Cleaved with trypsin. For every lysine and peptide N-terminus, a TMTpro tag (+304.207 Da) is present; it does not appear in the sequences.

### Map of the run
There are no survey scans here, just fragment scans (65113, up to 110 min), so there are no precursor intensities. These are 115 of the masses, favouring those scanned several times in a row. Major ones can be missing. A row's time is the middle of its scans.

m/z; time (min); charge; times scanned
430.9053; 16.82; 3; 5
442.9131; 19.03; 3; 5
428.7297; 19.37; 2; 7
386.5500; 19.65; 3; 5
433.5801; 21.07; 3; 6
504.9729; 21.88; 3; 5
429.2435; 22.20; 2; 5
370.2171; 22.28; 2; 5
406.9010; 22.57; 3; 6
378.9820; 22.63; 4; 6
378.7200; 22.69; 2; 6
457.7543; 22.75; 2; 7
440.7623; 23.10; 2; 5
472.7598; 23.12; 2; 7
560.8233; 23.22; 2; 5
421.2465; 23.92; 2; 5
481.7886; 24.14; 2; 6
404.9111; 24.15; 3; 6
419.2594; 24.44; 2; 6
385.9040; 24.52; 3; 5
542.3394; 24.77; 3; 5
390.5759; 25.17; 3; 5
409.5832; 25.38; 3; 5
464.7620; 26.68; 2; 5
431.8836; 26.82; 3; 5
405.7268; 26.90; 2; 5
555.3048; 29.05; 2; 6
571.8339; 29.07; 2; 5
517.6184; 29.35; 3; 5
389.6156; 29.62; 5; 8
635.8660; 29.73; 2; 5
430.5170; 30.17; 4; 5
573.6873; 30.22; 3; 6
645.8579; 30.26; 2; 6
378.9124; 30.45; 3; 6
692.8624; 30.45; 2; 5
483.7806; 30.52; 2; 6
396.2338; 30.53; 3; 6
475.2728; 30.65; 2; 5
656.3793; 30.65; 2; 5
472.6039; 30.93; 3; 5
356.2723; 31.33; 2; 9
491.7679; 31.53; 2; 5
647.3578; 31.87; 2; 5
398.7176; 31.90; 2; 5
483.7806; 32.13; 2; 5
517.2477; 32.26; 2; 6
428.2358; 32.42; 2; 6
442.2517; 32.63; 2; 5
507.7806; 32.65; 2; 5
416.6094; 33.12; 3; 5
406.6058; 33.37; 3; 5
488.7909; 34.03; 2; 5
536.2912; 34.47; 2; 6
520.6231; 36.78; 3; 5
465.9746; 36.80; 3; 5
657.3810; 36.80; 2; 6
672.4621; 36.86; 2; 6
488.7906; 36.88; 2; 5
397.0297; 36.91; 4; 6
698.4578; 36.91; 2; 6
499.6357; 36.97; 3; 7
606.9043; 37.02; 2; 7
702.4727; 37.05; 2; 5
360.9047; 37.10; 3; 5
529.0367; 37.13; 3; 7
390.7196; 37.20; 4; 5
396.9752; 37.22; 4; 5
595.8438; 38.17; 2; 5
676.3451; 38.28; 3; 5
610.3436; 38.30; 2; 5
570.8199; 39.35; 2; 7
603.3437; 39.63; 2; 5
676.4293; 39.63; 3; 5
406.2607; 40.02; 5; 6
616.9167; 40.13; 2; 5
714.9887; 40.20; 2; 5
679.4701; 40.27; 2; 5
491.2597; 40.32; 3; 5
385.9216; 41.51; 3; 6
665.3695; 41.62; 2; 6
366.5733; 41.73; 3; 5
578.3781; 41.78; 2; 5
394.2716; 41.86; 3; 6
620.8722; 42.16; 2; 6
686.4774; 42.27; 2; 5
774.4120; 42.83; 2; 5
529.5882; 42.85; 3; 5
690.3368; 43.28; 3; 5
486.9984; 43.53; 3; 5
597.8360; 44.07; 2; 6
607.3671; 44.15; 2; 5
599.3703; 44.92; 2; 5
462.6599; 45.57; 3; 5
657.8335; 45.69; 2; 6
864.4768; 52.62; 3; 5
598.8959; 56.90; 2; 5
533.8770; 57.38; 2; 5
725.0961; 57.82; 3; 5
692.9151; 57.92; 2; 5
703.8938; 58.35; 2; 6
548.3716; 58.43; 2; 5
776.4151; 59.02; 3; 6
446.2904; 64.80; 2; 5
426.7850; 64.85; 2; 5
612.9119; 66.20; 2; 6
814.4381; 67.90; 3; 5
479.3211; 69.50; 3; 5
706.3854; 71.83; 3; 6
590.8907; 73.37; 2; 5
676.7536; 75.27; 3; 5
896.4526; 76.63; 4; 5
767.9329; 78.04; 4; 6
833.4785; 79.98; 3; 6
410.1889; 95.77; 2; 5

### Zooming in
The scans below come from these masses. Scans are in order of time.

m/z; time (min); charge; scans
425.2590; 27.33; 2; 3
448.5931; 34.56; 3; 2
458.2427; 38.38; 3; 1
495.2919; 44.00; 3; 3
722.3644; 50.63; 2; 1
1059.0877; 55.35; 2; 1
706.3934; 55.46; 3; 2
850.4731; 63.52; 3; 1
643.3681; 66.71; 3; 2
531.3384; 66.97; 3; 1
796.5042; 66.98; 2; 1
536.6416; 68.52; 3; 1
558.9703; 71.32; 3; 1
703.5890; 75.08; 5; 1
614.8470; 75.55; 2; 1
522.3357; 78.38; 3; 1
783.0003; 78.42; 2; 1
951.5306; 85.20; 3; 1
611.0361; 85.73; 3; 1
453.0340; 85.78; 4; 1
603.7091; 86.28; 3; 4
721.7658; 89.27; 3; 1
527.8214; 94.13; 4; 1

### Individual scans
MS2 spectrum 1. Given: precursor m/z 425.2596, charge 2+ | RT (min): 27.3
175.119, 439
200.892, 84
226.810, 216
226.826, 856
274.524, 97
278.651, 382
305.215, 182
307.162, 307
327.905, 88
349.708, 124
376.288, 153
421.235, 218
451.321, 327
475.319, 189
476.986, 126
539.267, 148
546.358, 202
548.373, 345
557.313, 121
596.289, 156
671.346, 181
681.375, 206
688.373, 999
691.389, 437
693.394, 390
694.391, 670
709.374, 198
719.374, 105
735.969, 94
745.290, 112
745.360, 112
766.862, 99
Annotated peaks: no ion series assigned
Best match: unidentified

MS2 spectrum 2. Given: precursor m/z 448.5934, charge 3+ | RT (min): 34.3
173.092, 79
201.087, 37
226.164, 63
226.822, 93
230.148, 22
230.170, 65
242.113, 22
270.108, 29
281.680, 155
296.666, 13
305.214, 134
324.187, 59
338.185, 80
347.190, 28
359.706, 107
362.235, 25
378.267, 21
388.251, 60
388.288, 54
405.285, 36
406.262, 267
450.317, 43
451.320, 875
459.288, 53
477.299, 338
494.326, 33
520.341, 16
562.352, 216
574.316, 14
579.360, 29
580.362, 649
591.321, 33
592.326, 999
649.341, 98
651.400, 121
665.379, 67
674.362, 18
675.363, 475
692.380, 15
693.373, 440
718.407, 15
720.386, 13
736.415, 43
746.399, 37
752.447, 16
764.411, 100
Annotated peaks:
- internal-TA, 173.092
- internal-AE, 201.087
- y1^2+, 226.164
- y2-18^2+, 281.680
- intact tag, 305.214
- a1, 378.267
- b1, 406.262
- y1, 451.320
- b2-18, 459.288
- b2, 477.299
- y2-18, 562.352
- b3-18, 574.316
- y2, 580.362
- b3, 592.326
- y3, 651.400
- a4, 665.379
- b4-18, 675.363
- b4, 693.373
- a5, 736.415
- b5-18, 746.399
- y4, 752.447
- b5, 764.411
Best match: TADTAEK, confident

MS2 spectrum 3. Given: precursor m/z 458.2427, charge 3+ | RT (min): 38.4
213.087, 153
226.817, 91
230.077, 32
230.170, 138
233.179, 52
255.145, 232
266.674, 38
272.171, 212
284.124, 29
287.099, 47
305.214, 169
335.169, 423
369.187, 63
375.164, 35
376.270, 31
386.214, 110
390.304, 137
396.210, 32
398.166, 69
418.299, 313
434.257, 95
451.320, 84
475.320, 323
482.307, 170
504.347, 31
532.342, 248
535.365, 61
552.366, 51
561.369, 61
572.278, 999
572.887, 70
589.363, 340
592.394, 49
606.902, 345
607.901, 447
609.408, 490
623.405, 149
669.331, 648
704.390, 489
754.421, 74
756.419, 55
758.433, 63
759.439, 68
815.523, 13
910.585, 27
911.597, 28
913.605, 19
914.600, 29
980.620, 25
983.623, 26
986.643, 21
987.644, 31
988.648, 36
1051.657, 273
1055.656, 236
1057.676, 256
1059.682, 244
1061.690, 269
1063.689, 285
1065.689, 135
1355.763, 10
Annotated peaks:
- internal-DP, 213.087
- internal-GGD, 230.077
- y2-17, 255.145
- y2, 272.171
- internal-PDA, 284.124
- internal-GGGD, 287.099
- intact tag, 305.214
- y6^2+, 335.169
- y3-17, 369.187
- y3, 386.214
- a1, 390.304
- internal-PDAN, 398.166
- b1, 418.299
- b2, 475.320
- a3, 504.347
- b3, 532.342
- a4, 561.369
- y5, 572.278
- b4, 589.363
- y6, 669.331
- b5, 704.390
Best match: LGGGDPDANPR, confident

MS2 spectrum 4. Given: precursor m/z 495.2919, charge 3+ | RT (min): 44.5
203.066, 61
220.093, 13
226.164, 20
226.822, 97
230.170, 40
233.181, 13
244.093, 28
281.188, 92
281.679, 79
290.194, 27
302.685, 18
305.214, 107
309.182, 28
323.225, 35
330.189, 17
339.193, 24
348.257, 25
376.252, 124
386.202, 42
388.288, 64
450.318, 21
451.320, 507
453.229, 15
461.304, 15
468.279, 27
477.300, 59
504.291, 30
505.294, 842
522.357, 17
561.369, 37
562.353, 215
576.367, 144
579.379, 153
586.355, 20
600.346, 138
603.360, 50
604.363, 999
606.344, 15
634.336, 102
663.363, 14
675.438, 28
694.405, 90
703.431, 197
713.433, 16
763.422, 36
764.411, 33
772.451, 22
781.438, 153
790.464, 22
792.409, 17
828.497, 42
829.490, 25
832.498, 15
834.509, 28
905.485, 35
Annotated peaks:
- internal-SD, 203.066
- y1^2+, 226.164
- internal-DQ, 244.093
- y2-17^2+, 281.679
- y2^2+, 290.194
- intact tag, 305.214
- y3-17^2+, 339.193
- a1, 348.257
- b1, 376.252
- y1, 451.320
- a2, 477.300
- b2, 505.294
- y2-18, 561.369
- y2-17, 562.353
- a3, 576.367
- y2, 579.379
- b3-18, 586.355
- b3, 604.363
- a4, 675.438
- y3, 694.405
- b4, 703.431
- y4-18, 763.422
- y4-17, 764.411
- b5-18, 772.451
- y4, 781.438
- b5, 790.464
- b6, 905.485
Best match: AEVVSDQK, confident

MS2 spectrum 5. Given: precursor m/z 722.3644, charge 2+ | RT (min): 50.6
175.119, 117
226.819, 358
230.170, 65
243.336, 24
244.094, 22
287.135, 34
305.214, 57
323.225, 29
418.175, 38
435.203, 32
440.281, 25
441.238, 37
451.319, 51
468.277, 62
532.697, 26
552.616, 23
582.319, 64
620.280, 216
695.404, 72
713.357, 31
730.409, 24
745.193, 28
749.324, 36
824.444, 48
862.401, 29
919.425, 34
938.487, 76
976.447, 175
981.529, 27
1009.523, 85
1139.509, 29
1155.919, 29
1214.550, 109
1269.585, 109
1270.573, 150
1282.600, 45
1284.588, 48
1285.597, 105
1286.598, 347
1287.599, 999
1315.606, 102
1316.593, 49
Annotated peaks:
- y1, 175.119
- internal-EGG, 244.094
- y2-17, 287.135
- intact tag, 305.214
- y3-17, 418.175
- y3, 435.203
- a1, 440.281
- b1, 468.277
- b3, 582.319
- y6, 620.280
- b4, 695.404
- precursor-18^2+, 713.357
- y7, 749.324
- b5, 824.444
- y8, 862.401
- y9, 919.425
- b7, 938.487
- y10, 976.447
- a8, 981.529
- b8, 1009.523
Best match: YGGLEGGAMER, confident

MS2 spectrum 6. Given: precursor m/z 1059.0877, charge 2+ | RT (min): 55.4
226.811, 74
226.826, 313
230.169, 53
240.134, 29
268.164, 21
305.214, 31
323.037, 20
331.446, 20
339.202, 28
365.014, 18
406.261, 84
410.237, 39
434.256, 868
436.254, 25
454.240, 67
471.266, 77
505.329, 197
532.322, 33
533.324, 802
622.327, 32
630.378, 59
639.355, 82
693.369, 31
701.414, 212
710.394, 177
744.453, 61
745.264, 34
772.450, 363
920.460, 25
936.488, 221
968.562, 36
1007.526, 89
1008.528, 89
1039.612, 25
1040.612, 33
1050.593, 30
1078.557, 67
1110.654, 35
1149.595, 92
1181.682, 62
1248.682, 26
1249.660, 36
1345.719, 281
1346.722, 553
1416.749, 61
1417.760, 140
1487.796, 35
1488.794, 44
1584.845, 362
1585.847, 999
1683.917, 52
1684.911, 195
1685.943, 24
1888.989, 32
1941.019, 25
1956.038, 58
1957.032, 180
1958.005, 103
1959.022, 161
Annotated peaks:
- internal-PAA, 240.134
- internal-VPA, 268.164
- intact tag, 305.214
- internal-VPAA, 339.202
- a1, 406.261
- internal-PVAAA, 410.237
- b1, 434.256
- internal-PAAPV, 436.254
- y4-17, 454.240
- y4, 471.266
- a2, 505.329
- b2, 533.324
- y6-17, 622.327
- b3, 630.378
- y6, 639.355
- y7-17, 693.369
- b4, 701.414
- y7, 710.394
- a5, 744.453
- b5, 772.450
- y9, 936.488
- b7, 968.562
- y10, 1007.526
- y10 isotope, 1008.528
- b8, 1039.612
- b8 isotope, 1040.612
- y11, 1078.557
- b9, 1110.654
- y12, 1149.595
- b10, 1181.682
- y14, 1345.719
- y15, 1416.749
- y16, 1487.796
- y16 isotope, 1488.794
- y17, 1584.845
- y18, 1683.917
Best match: EVPAAPVAAAPEAPAPQAR, confident

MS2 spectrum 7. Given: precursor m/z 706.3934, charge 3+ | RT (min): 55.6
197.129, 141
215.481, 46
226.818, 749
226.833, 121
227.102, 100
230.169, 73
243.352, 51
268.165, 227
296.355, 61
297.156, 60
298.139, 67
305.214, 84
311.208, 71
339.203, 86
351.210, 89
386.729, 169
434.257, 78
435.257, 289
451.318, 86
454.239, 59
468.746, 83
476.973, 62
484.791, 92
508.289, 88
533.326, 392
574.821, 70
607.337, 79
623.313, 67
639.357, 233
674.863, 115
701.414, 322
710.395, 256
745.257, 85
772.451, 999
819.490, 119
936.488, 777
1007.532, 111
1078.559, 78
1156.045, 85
Same neutral mass as scan 6, at another charge and at about the same time. Shared peaks include that scan's b2, b4, b5, y6, y7, y9, y10 and y11.
Annotated peaks:
- internal-VP, 197.129
- internal-PE, 227.102
- internal-VPA, 268.165
- internal-APQ, 297.156
- internal-APE, 298.139
- intact tag, 305.214
- internal-VPAA, 339.203
- b1, 434.257
- y4-17, 454.239
- y9^2+, 468.746
- b2, 533.326
- y6, 639.357
- b4, 701.414
- y7, 710.395
- b5, 772.451
- y9, 936.488
- y10, 1007.532
- y11, 1078.559
Best match: EVPAAPVAAAPEAPAPQAR, confident

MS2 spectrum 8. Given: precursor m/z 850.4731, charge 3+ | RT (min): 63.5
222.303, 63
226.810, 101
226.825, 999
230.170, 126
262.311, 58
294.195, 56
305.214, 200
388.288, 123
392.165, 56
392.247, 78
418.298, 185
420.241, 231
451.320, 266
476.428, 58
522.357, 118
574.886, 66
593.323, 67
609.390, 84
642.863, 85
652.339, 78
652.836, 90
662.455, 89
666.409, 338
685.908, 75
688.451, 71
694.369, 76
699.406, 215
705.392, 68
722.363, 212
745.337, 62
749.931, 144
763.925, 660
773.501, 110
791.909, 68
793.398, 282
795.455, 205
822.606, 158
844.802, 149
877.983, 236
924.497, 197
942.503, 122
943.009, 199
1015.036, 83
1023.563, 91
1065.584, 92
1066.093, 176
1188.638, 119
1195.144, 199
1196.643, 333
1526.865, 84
Annotated peaks:
- intact tag, 305.214
- a1, 392.247
- b1, 420.241
- y1, 451.320
- y2, 522.357
- y3, 609.390
- b10^2+, 642.863
- y4, 666.409
- b11^2+, 699.406
- b3, 705.392
- b12^2+, 763.925
- y5, 795.455
- precursor-17^3+, 844.802
- b14^2+, 877.983
- y6, 924.497
- b15^2+, 942.503
- b15^2+ isotope, 943.009
- y7, 1023.563
- y18^2+, 1065.584
- y18^2+ isotope, 1066.093
- b12, 1526.865
Best match: DERPVLVGGGLEVEEGSAK, confident

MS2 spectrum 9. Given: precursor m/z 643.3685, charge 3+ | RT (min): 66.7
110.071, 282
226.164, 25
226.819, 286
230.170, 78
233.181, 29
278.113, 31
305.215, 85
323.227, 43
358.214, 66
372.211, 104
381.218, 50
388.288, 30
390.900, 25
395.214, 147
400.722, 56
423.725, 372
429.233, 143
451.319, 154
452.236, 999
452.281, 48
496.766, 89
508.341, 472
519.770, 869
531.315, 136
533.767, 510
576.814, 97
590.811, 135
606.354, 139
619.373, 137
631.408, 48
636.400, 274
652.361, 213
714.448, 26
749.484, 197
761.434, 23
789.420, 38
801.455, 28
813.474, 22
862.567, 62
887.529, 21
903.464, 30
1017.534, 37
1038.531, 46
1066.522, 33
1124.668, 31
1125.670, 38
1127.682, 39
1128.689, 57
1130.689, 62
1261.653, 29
Annotated peaks:
- imm. H, 110.071
- y1^2+, 226.164
- internal-GGY, 278.113
- intact tag, 305.215
- b4^2+, 395.214
- b5^2+, 423.725
- y1, 451.319
- b6^2+, 452.236
- b1, 452.281
- y2, 508.341
- b7^2+, 533.767
- y3-17, 619.373
- y3, 636.400
- b3, 652.361
- y4, 749.484
- b4, 789.420
- y5, 862.567
- b6, 903.464
- a7, 1038.531
- b7, 1066.522
Best match: FAT(fo)HGGYLLQGK, probable

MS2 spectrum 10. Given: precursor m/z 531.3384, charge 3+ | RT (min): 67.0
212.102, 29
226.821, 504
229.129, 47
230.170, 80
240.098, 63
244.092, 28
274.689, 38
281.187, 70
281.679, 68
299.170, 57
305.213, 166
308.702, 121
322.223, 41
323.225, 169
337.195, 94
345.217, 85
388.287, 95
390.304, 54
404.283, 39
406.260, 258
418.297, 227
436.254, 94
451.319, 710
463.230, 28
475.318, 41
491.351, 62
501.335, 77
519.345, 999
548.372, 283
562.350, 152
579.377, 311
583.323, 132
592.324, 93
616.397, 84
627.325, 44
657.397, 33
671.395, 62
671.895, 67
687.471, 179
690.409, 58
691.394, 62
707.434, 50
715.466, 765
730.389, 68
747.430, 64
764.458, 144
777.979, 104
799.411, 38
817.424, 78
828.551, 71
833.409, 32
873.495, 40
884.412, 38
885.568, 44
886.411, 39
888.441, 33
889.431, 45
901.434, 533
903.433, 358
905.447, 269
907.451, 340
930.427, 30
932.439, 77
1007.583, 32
Annotated peaks:
- y2-17^2+, 281.679
- internal-LGQ, 299.170
- intact tag, 305.213
- b1, 406.260
- y1, 451.319
- a2, 491.351
- b2-18, 501.335
- b2, 519.345
- y2-17, 562.350
- y2, 579.377
- b3, 616.397
- a4, 687.471
- y3-17, 690.409
- y3, 707.434
- b4, 715.466
- y4-17, 747.430
- y4, 764.458
- b5, 828.551
- b6, 885.568
Best match: TLPVLGQQK, confident

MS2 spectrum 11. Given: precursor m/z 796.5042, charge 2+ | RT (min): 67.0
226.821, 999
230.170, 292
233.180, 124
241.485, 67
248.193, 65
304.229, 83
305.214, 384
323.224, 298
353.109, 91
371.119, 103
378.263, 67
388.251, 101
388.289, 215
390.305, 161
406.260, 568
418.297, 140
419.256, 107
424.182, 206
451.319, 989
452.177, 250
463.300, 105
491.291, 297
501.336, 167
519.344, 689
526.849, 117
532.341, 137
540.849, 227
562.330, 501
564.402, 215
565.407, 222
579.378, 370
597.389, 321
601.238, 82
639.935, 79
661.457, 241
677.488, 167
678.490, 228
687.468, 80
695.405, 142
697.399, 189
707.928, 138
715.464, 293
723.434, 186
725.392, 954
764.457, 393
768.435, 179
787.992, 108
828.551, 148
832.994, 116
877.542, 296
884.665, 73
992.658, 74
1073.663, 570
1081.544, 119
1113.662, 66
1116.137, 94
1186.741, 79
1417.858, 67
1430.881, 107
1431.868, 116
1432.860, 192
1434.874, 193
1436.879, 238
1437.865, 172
The same neutral mass as scan 10, in a different charge state and at about the same time. The peaks in common include that scan's b1, b2, b4, b5, y1, y2 and y4.
Annotated peaks:
- intact tag, 305.214
- a1, 378.263
- b1, 406.260
- y1, 451.319
- b2-18, 501.336
- b2, 519.344
- y2, 579.378
- a4, 687.468
- b4, 715.464
- y4, 764.457
- precursor-17^2+, 787.992
- b5, 828.551
- y5, 877.542
- y7, 1073.663
- y8, 1186.741
Best match: TLPVLGQQK, confident

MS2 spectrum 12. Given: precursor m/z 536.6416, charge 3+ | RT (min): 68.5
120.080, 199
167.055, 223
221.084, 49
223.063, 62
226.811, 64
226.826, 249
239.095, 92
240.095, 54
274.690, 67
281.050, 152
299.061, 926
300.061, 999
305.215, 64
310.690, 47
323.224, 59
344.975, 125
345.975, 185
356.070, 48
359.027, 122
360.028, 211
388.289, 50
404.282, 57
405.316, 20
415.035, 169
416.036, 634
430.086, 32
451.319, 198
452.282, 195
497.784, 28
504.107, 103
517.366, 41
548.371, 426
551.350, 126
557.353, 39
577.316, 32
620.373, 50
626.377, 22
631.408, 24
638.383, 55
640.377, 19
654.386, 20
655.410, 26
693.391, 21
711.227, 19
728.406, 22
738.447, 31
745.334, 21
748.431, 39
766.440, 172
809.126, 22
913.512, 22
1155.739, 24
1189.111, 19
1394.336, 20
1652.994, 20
Annotated peaks:
- imm. F, 120.080
- y2^2+, 274.690
- intact tag, 305.215
- y1, 451.319
- b1, 452.282
- y2, 548.371
- b2, 551.350
- b3-18, 620.373
- y3-64, 631.408
- b3, 638.383
- a4, 738.447
- b4-18, 748.431
- b4, 766.440
- b5, 913.512
Best match: FVSQFM(ox)PK, confident

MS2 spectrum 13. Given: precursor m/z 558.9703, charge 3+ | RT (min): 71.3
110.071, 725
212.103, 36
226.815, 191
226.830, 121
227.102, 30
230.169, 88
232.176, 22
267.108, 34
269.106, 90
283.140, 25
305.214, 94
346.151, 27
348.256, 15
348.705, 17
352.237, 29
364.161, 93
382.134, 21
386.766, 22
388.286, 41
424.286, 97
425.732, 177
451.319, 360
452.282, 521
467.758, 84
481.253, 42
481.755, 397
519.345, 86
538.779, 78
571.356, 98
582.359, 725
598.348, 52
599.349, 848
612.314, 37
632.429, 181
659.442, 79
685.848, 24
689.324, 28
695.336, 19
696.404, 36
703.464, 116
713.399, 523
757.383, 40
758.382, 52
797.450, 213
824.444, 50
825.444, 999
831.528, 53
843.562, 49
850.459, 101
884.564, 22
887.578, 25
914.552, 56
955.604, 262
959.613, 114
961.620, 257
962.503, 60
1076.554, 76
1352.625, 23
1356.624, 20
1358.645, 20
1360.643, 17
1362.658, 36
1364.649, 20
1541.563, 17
Annotated peaks:
- imm. H, 110.071
- internal-PE, 227.102
- internal-EH, 267.108
- internal-HM, 269.106
- intact tag, 305.214
- internal-PEH-18, 346.151
- internal-PEH, 364.161
- a1, 424.286
- y4^2+, 425.732
- y1, 451.319
- b1, 452.282
- y5-18^2+, 481.253
- b5^2+, 481.755
- y6^2+, 538.779
- a2, 571.356
- y2, 582.359
- b2, 599.349
- y7^2+, 612.314
- b3, 696.404
- y3, 713.399
- a4, 797.450
- b4, 825.444
- y4, 850.459
- b5, 962.503
- y6, 1076.554
Best match: FFPEHMMK, confident

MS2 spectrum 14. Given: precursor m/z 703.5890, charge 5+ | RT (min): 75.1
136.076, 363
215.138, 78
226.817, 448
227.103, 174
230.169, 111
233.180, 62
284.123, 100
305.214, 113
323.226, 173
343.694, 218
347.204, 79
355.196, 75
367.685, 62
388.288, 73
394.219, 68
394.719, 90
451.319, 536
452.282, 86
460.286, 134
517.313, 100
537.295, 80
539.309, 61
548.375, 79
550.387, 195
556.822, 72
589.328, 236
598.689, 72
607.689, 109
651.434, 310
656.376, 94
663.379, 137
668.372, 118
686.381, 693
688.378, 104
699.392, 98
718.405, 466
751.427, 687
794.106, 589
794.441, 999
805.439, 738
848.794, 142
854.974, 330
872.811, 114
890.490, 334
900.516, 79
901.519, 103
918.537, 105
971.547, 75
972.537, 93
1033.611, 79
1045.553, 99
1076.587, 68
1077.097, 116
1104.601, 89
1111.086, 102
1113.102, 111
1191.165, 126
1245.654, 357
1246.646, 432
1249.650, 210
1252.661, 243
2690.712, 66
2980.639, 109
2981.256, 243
Annotated peaks: no ion series assigned
Best match: unidentified

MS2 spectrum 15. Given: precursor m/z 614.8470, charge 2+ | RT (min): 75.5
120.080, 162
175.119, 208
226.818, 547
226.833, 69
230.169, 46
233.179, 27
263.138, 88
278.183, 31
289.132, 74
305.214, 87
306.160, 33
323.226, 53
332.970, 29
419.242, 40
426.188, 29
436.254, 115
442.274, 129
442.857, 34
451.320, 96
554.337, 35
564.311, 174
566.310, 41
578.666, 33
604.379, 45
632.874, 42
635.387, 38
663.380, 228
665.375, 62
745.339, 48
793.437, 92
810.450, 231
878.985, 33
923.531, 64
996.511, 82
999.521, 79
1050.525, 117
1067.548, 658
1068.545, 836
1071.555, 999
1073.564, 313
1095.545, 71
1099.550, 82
Annotated peaks:
- imm. F, 120.080
- y1, 175.119
- y2-17, 289.132
- intact tag, 305.214
- y2, 306.160
- y3, 419.242
- b1, 436.254
- b2, 564.311
- y4, 566.310
- a3, 635.387
- b3, 663.380
- y5, 665.375
- y6, 793.437
- b4, 810.450
- b5, 923.531
Best match: MQVFIMR, confident

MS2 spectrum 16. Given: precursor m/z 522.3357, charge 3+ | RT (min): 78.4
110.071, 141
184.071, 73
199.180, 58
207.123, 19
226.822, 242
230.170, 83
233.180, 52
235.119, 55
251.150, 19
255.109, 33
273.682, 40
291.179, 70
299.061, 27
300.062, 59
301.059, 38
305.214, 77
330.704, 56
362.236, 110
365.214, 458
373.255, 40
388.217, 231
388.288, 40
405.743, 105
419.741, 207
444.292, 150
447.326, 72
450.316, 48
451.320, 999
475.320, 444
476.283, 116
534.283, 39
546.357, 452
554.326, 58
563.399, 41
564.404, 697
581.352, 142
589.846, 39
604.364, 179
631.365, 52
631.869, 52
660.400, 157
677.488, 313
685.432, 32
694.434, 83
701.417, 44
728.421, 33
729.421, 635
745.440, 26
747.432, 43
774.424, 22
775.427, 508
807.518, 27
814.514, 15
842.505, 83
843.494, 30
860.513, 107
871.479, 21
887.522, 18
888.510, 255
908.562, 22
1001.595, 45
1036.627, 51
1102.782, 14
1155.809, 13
Annotated peaks:
- intact tag, 305.214
- b1, 362.236
- a2, 447.326
- y1, 451.320
- b2, 475.320
- b3, 546.357
- y2, 564.404
- b4, 660.400
- y3, 677.488
- a5, 747.432
- b5, 775.427
- a6, 860.513
- b6-17, 871.479
- b6, 888.510
- b7, 1001.595
Best match: GIANS(fo)ILIK, probable

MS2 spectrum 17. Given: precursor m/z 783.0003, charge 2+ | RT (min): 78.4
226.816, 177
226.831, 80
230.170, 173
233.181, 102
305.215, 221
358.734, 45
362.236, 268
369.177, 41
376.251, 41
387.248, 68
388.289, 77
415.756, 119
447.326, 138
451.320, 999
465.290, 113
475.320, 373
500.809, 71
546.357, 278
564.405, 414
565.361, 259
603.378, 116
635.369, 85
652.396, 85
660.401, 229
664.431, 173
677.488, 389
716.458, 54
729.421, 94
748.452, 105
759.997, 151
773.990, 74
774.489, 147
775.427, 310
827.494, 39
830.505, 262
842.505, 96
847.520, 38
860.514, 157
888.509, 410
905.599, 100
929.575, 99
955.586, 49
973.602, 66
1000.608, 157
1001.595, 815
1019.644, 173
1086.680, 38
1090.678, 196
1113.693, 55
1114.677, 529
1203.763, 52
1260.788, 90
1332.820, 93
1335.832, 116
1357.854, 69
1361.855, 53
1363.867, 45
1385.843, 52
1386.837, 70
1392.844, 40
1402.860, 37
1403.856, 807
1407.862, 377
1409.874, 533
The same neutral mass as scan 16, in a different charge state and at about the same time. Shared peaks include scan 16's b3, b4, b5, b6, b7, y1, y2 and y3.
Annotated peaks:
- intact tag, 305.215
- b1, 362.236
- a2, 447.326
- y1, 451.320
- b2, 475.320
- b3, 546.357
- y2, 564.405
- b4, 660.401
- y3, 677.488
- precursor-18^2+, 773.990
- precursor-17^2+, 774.489
- b5, 775.427
- a6, 860.514
- b6, 888.509
- y5, 905.599
- a7, 973.602
- b7, 1001.595
- y6, 1019.644
- a8, 1086.680
- y7, 1090.678
- b8, 1114.677
- y8, 1203.763
Best match: GIANS(fo)ILIK, probable

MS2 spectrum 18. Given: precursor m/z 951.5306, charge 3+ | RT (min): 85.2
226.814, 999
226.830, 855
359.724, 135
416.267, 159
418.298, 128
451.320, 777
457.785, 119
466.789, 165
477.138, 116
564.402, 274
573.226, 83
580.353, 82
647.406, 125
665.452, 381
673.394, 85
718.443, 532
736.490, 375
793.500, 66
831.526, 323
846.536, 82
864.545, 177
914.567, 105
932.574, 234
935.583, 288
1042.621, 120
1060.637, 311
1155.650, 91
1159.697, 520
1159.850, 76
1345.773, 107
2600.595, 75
Annotated peaks:
- b1, 418.298
- y1, 451.320
- y2, 564.402
- b3, 647.406
- y3, 665.452
- b4, 718.443
- y4, 736.490
- b5, 831.526
- y5-18, 846.536
- y5, 864.545
- b6-18, 914.567
- b6, 932.574
- y6, 935.583
- b7-18, 1042.621
- b7, 1060.637
- b8, 1159.697
- b9, 1345.773
Best match: LTQALTQVWGTDNNAAQATIK, confident

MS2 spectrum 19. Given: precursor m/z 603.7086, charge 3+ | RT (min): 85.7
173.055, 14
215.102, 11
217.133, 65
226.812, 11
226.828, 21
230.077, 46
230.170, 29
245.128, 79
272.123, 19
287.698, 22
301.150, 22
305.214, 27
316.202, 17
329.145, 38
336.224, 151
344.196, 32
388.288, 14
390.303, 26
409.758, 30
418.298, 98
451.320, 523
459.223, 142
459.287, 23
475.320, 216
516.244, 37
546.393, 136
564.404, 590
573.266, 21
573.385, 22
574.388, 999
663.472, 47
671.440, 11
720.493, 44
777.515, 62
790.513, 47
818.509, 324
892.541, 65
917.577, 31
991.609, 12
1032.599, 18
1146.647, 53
Annotated peaks:
- internal-DG, 173.055
- internal-VD, 215.102
- internal-PF-28, 217.133
- internal-DGG, 230.077
- internal-PF, 245.128
- internal-VDG, 272.123
- intact tag, 305.214
- internal-VDGG, 329.145
- internal-VPF, 344.196
- a1, 390.303
- b1, 418.298
- y1, 451.320
- internal-PFVD, 459.223
- b2, 475.320
- internal-PFVDG, 516.244
- a3, 546.393
- y2, 564.404
- internal-PFVDGG, 573.266
- b3, 574.388
- y3, 663.472
- b4, 671.440
- y4, 720.493
- y5, 777.515
- a5, 790.513
- b5, 818.509
- y6, 892.541
- b6, 917.577
- y7, 991.609
- b7, 1032.599
- b9, 1146.647
Best match: IGVPFVDGGVIK, confident

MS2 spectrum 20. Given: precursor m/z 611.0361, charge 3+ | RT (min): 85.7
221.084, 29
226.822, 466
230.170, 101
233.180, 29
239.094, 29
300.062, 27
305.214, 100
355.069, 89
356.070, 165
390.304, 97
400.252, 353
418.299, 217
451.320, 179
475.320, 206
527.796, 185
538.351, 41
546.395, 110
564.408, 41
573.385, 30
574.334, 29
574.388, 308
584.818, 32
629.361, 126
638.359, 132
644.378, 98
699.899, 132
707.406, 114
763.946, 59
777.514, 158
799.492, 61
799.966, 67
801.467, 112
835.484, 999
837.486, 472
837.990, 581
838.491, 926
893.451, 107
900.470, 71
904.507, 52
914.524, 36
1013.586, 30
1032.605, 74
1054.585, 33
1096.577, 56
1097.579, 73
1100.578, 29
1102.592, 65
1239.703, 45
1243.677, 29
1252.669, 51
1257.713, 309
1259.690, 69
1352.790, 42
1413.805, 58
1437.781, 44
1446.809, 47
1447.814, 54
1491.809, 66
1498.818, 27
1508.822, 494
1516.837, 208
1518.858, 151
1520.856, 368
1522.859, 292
Relative to scan 19, this peptide measures about 21.98 Da heavier. Shared peaks include that scan's b1, b2, b3, y1, y2 and y5. Shifted by that mass: scan 19's b7 to 1054.585, y6 to 914.524, y7 to 1013.586.
Annotated peaks:
- intact tag, 305.214
- a1, 390.304
- b1, 418.299
- y1, 451.320
- b2, 475.320
- a3, 546.395
- y2, 564.408
- b3, 574.388
- y9^2+, 629.361
- y11^2+, 707.406
- y5, 777.514
- y6, 914.524
- y7, 1013.586
- b7, 1054.585
- y9-18, 1239.703
- y9, 1257.713
- y11, 1413.805
Best match: IGVPFVDGGVIK with a sodium ion in place of a proton (+21.982 Da); the site is not settled, probable

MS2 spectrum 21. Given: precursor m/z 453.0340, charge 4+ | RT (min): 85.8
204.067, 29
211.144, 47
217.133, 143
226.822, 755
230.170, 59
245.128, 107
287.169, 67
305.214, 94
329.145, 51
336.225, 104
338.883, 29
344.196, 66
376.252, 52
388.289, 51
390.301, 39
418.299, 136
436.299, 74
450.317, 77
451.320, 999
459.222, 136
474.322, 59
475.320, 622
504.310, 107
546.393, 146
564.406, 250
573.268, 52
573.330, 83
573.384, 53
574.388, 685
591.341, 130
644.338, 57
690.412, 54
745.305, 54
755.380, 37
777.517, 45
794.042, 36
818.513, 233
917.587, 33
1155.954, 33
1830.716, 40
The same neutral mass as scan 19, in a different charge state and at about the same time. The peaks in common include scan 19's b1, b2, b3, b5, b6, y1, y2 and y5.
Annotated peaks:
- internal-PF-28, 217.133
- internal-PF, 245.128
- intact tag, 305.214
- internal-VDGG, 329.145
- internal-VPF, 344.196
- a1, 390.301
- b1, 418.299
- y1, 451.320
- internal-PFVD, 459.222
- b2, 475.320
- a3, 546.393
- y2, 564.406
- internal-PFVDGG, 573.268
- b3, 574.388
- y5, 777.517
- b5, 818.513
- b6, 917.587
Best match: IGVPFVDGGVIK, confident

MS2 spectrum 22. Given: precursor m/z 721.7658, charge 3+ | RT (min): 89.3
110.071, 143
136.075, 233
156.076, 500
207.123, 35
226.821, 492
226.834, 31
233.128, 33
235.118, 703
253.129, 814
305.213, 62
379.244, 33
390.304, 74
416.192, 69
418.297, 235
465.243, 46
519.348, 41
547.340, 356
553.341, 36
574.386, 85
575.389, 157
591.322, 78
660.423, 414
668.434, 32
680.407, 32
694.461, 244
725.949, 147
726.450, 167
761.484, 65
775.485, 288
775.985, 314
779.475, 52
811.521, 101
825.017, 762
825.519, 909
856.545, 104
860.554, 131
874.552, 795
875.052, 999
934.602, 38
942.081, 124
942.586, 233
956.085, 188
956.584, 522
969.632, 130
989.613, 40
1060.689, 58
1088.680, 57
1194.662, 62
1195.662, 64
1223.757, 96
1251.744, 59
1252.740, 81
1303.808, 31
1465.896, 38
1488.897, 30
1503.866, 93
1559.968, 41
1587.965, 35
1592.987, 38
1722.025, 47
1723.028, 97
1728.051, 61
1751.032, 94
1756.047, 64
Annotated peaks:
- imm. H, 110.071
- imm. Y, 136.075
- y1, 156.076
- y2-18, 235.118
- y2, 253.129
- intact tag, 305.213
- a1, 390.304
- y3, 416.192
- b1, 418.297
- a2, 519.348
- b2, 547.340
- b3, 660.423
- b9^2+, 668.434
- internal-PLRDVV, 680.407
- b10^2+, 725.949
- b10^2+ isotope, 726.450
- b11^2+, 775.485
- b11^2+ isotope, 775.985
- b12^2+, 825.017
- b12^2+ isotope, 825.519
- b5, 856.545
- b13^2+, 874.552
- b13^2+ isotope, 875.052
- b14^2+, 956.085
- b6, 969.632
- y10, 1194.662
- y10 isotope, 1195.662
- y13, 1503.866
Best match: IEIPVLPLRDVVVYPH, confident

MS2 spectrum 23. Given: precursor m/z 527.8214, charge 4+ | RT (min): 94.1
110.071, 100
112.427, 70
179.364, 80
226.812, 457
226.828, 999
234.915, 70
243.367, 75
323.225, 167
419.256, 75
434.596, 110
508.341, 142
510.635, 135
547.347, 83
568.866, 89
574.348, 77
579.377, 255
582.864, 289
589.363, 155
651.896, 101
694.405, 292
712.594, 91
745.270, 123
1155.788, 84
Annotated peaks: no ion series assigned
Best match: no peptide assigned

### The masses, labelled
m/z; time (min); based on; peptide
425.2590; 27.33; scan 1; not assigned
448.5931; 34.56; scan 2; TADTAEK
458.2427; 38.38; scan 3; LGGGDPDANPR
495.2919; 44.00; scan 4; AEVVSDQK
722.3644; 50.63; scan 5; YGGLEGGAMER
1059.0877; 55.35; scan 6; EVPAAPVAAAPEAPAPQAR
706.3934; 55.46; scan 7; EVPAAPVAAAPEAPAPQAR
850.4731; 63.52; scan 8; DERPVLVGGGLEVEEGSAK
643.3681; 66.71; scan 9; FAT(fo)HGGYLLQGK
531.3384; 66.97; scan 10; TLPVLGQQK
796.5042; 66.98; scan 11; TLPVLGQQK
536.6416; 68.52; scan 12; FVSQFM(ox)PK
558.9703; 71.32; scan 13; FFPEHMMK
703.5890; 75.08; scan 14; not assigned
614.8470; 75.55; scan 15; MQVFIMR
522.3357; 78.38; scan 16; GIANS(fo)ILIK
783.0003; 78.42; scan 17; GIANS(fo)ILIK
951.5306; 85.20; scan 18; LTQALTQVWGTDNNAAQATIK
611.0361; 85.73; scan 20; IGVPFVDGGVIK with a sodium ion in place of a proton (+21.982 Da); the site is not settled
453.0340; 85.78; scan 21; IGVPFVDGGVIK
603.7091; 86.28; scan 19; IGVPFVDGGVIK
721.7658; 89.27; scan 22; IEIPVLPLRDVVVYPH
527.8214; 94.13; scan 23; not assigned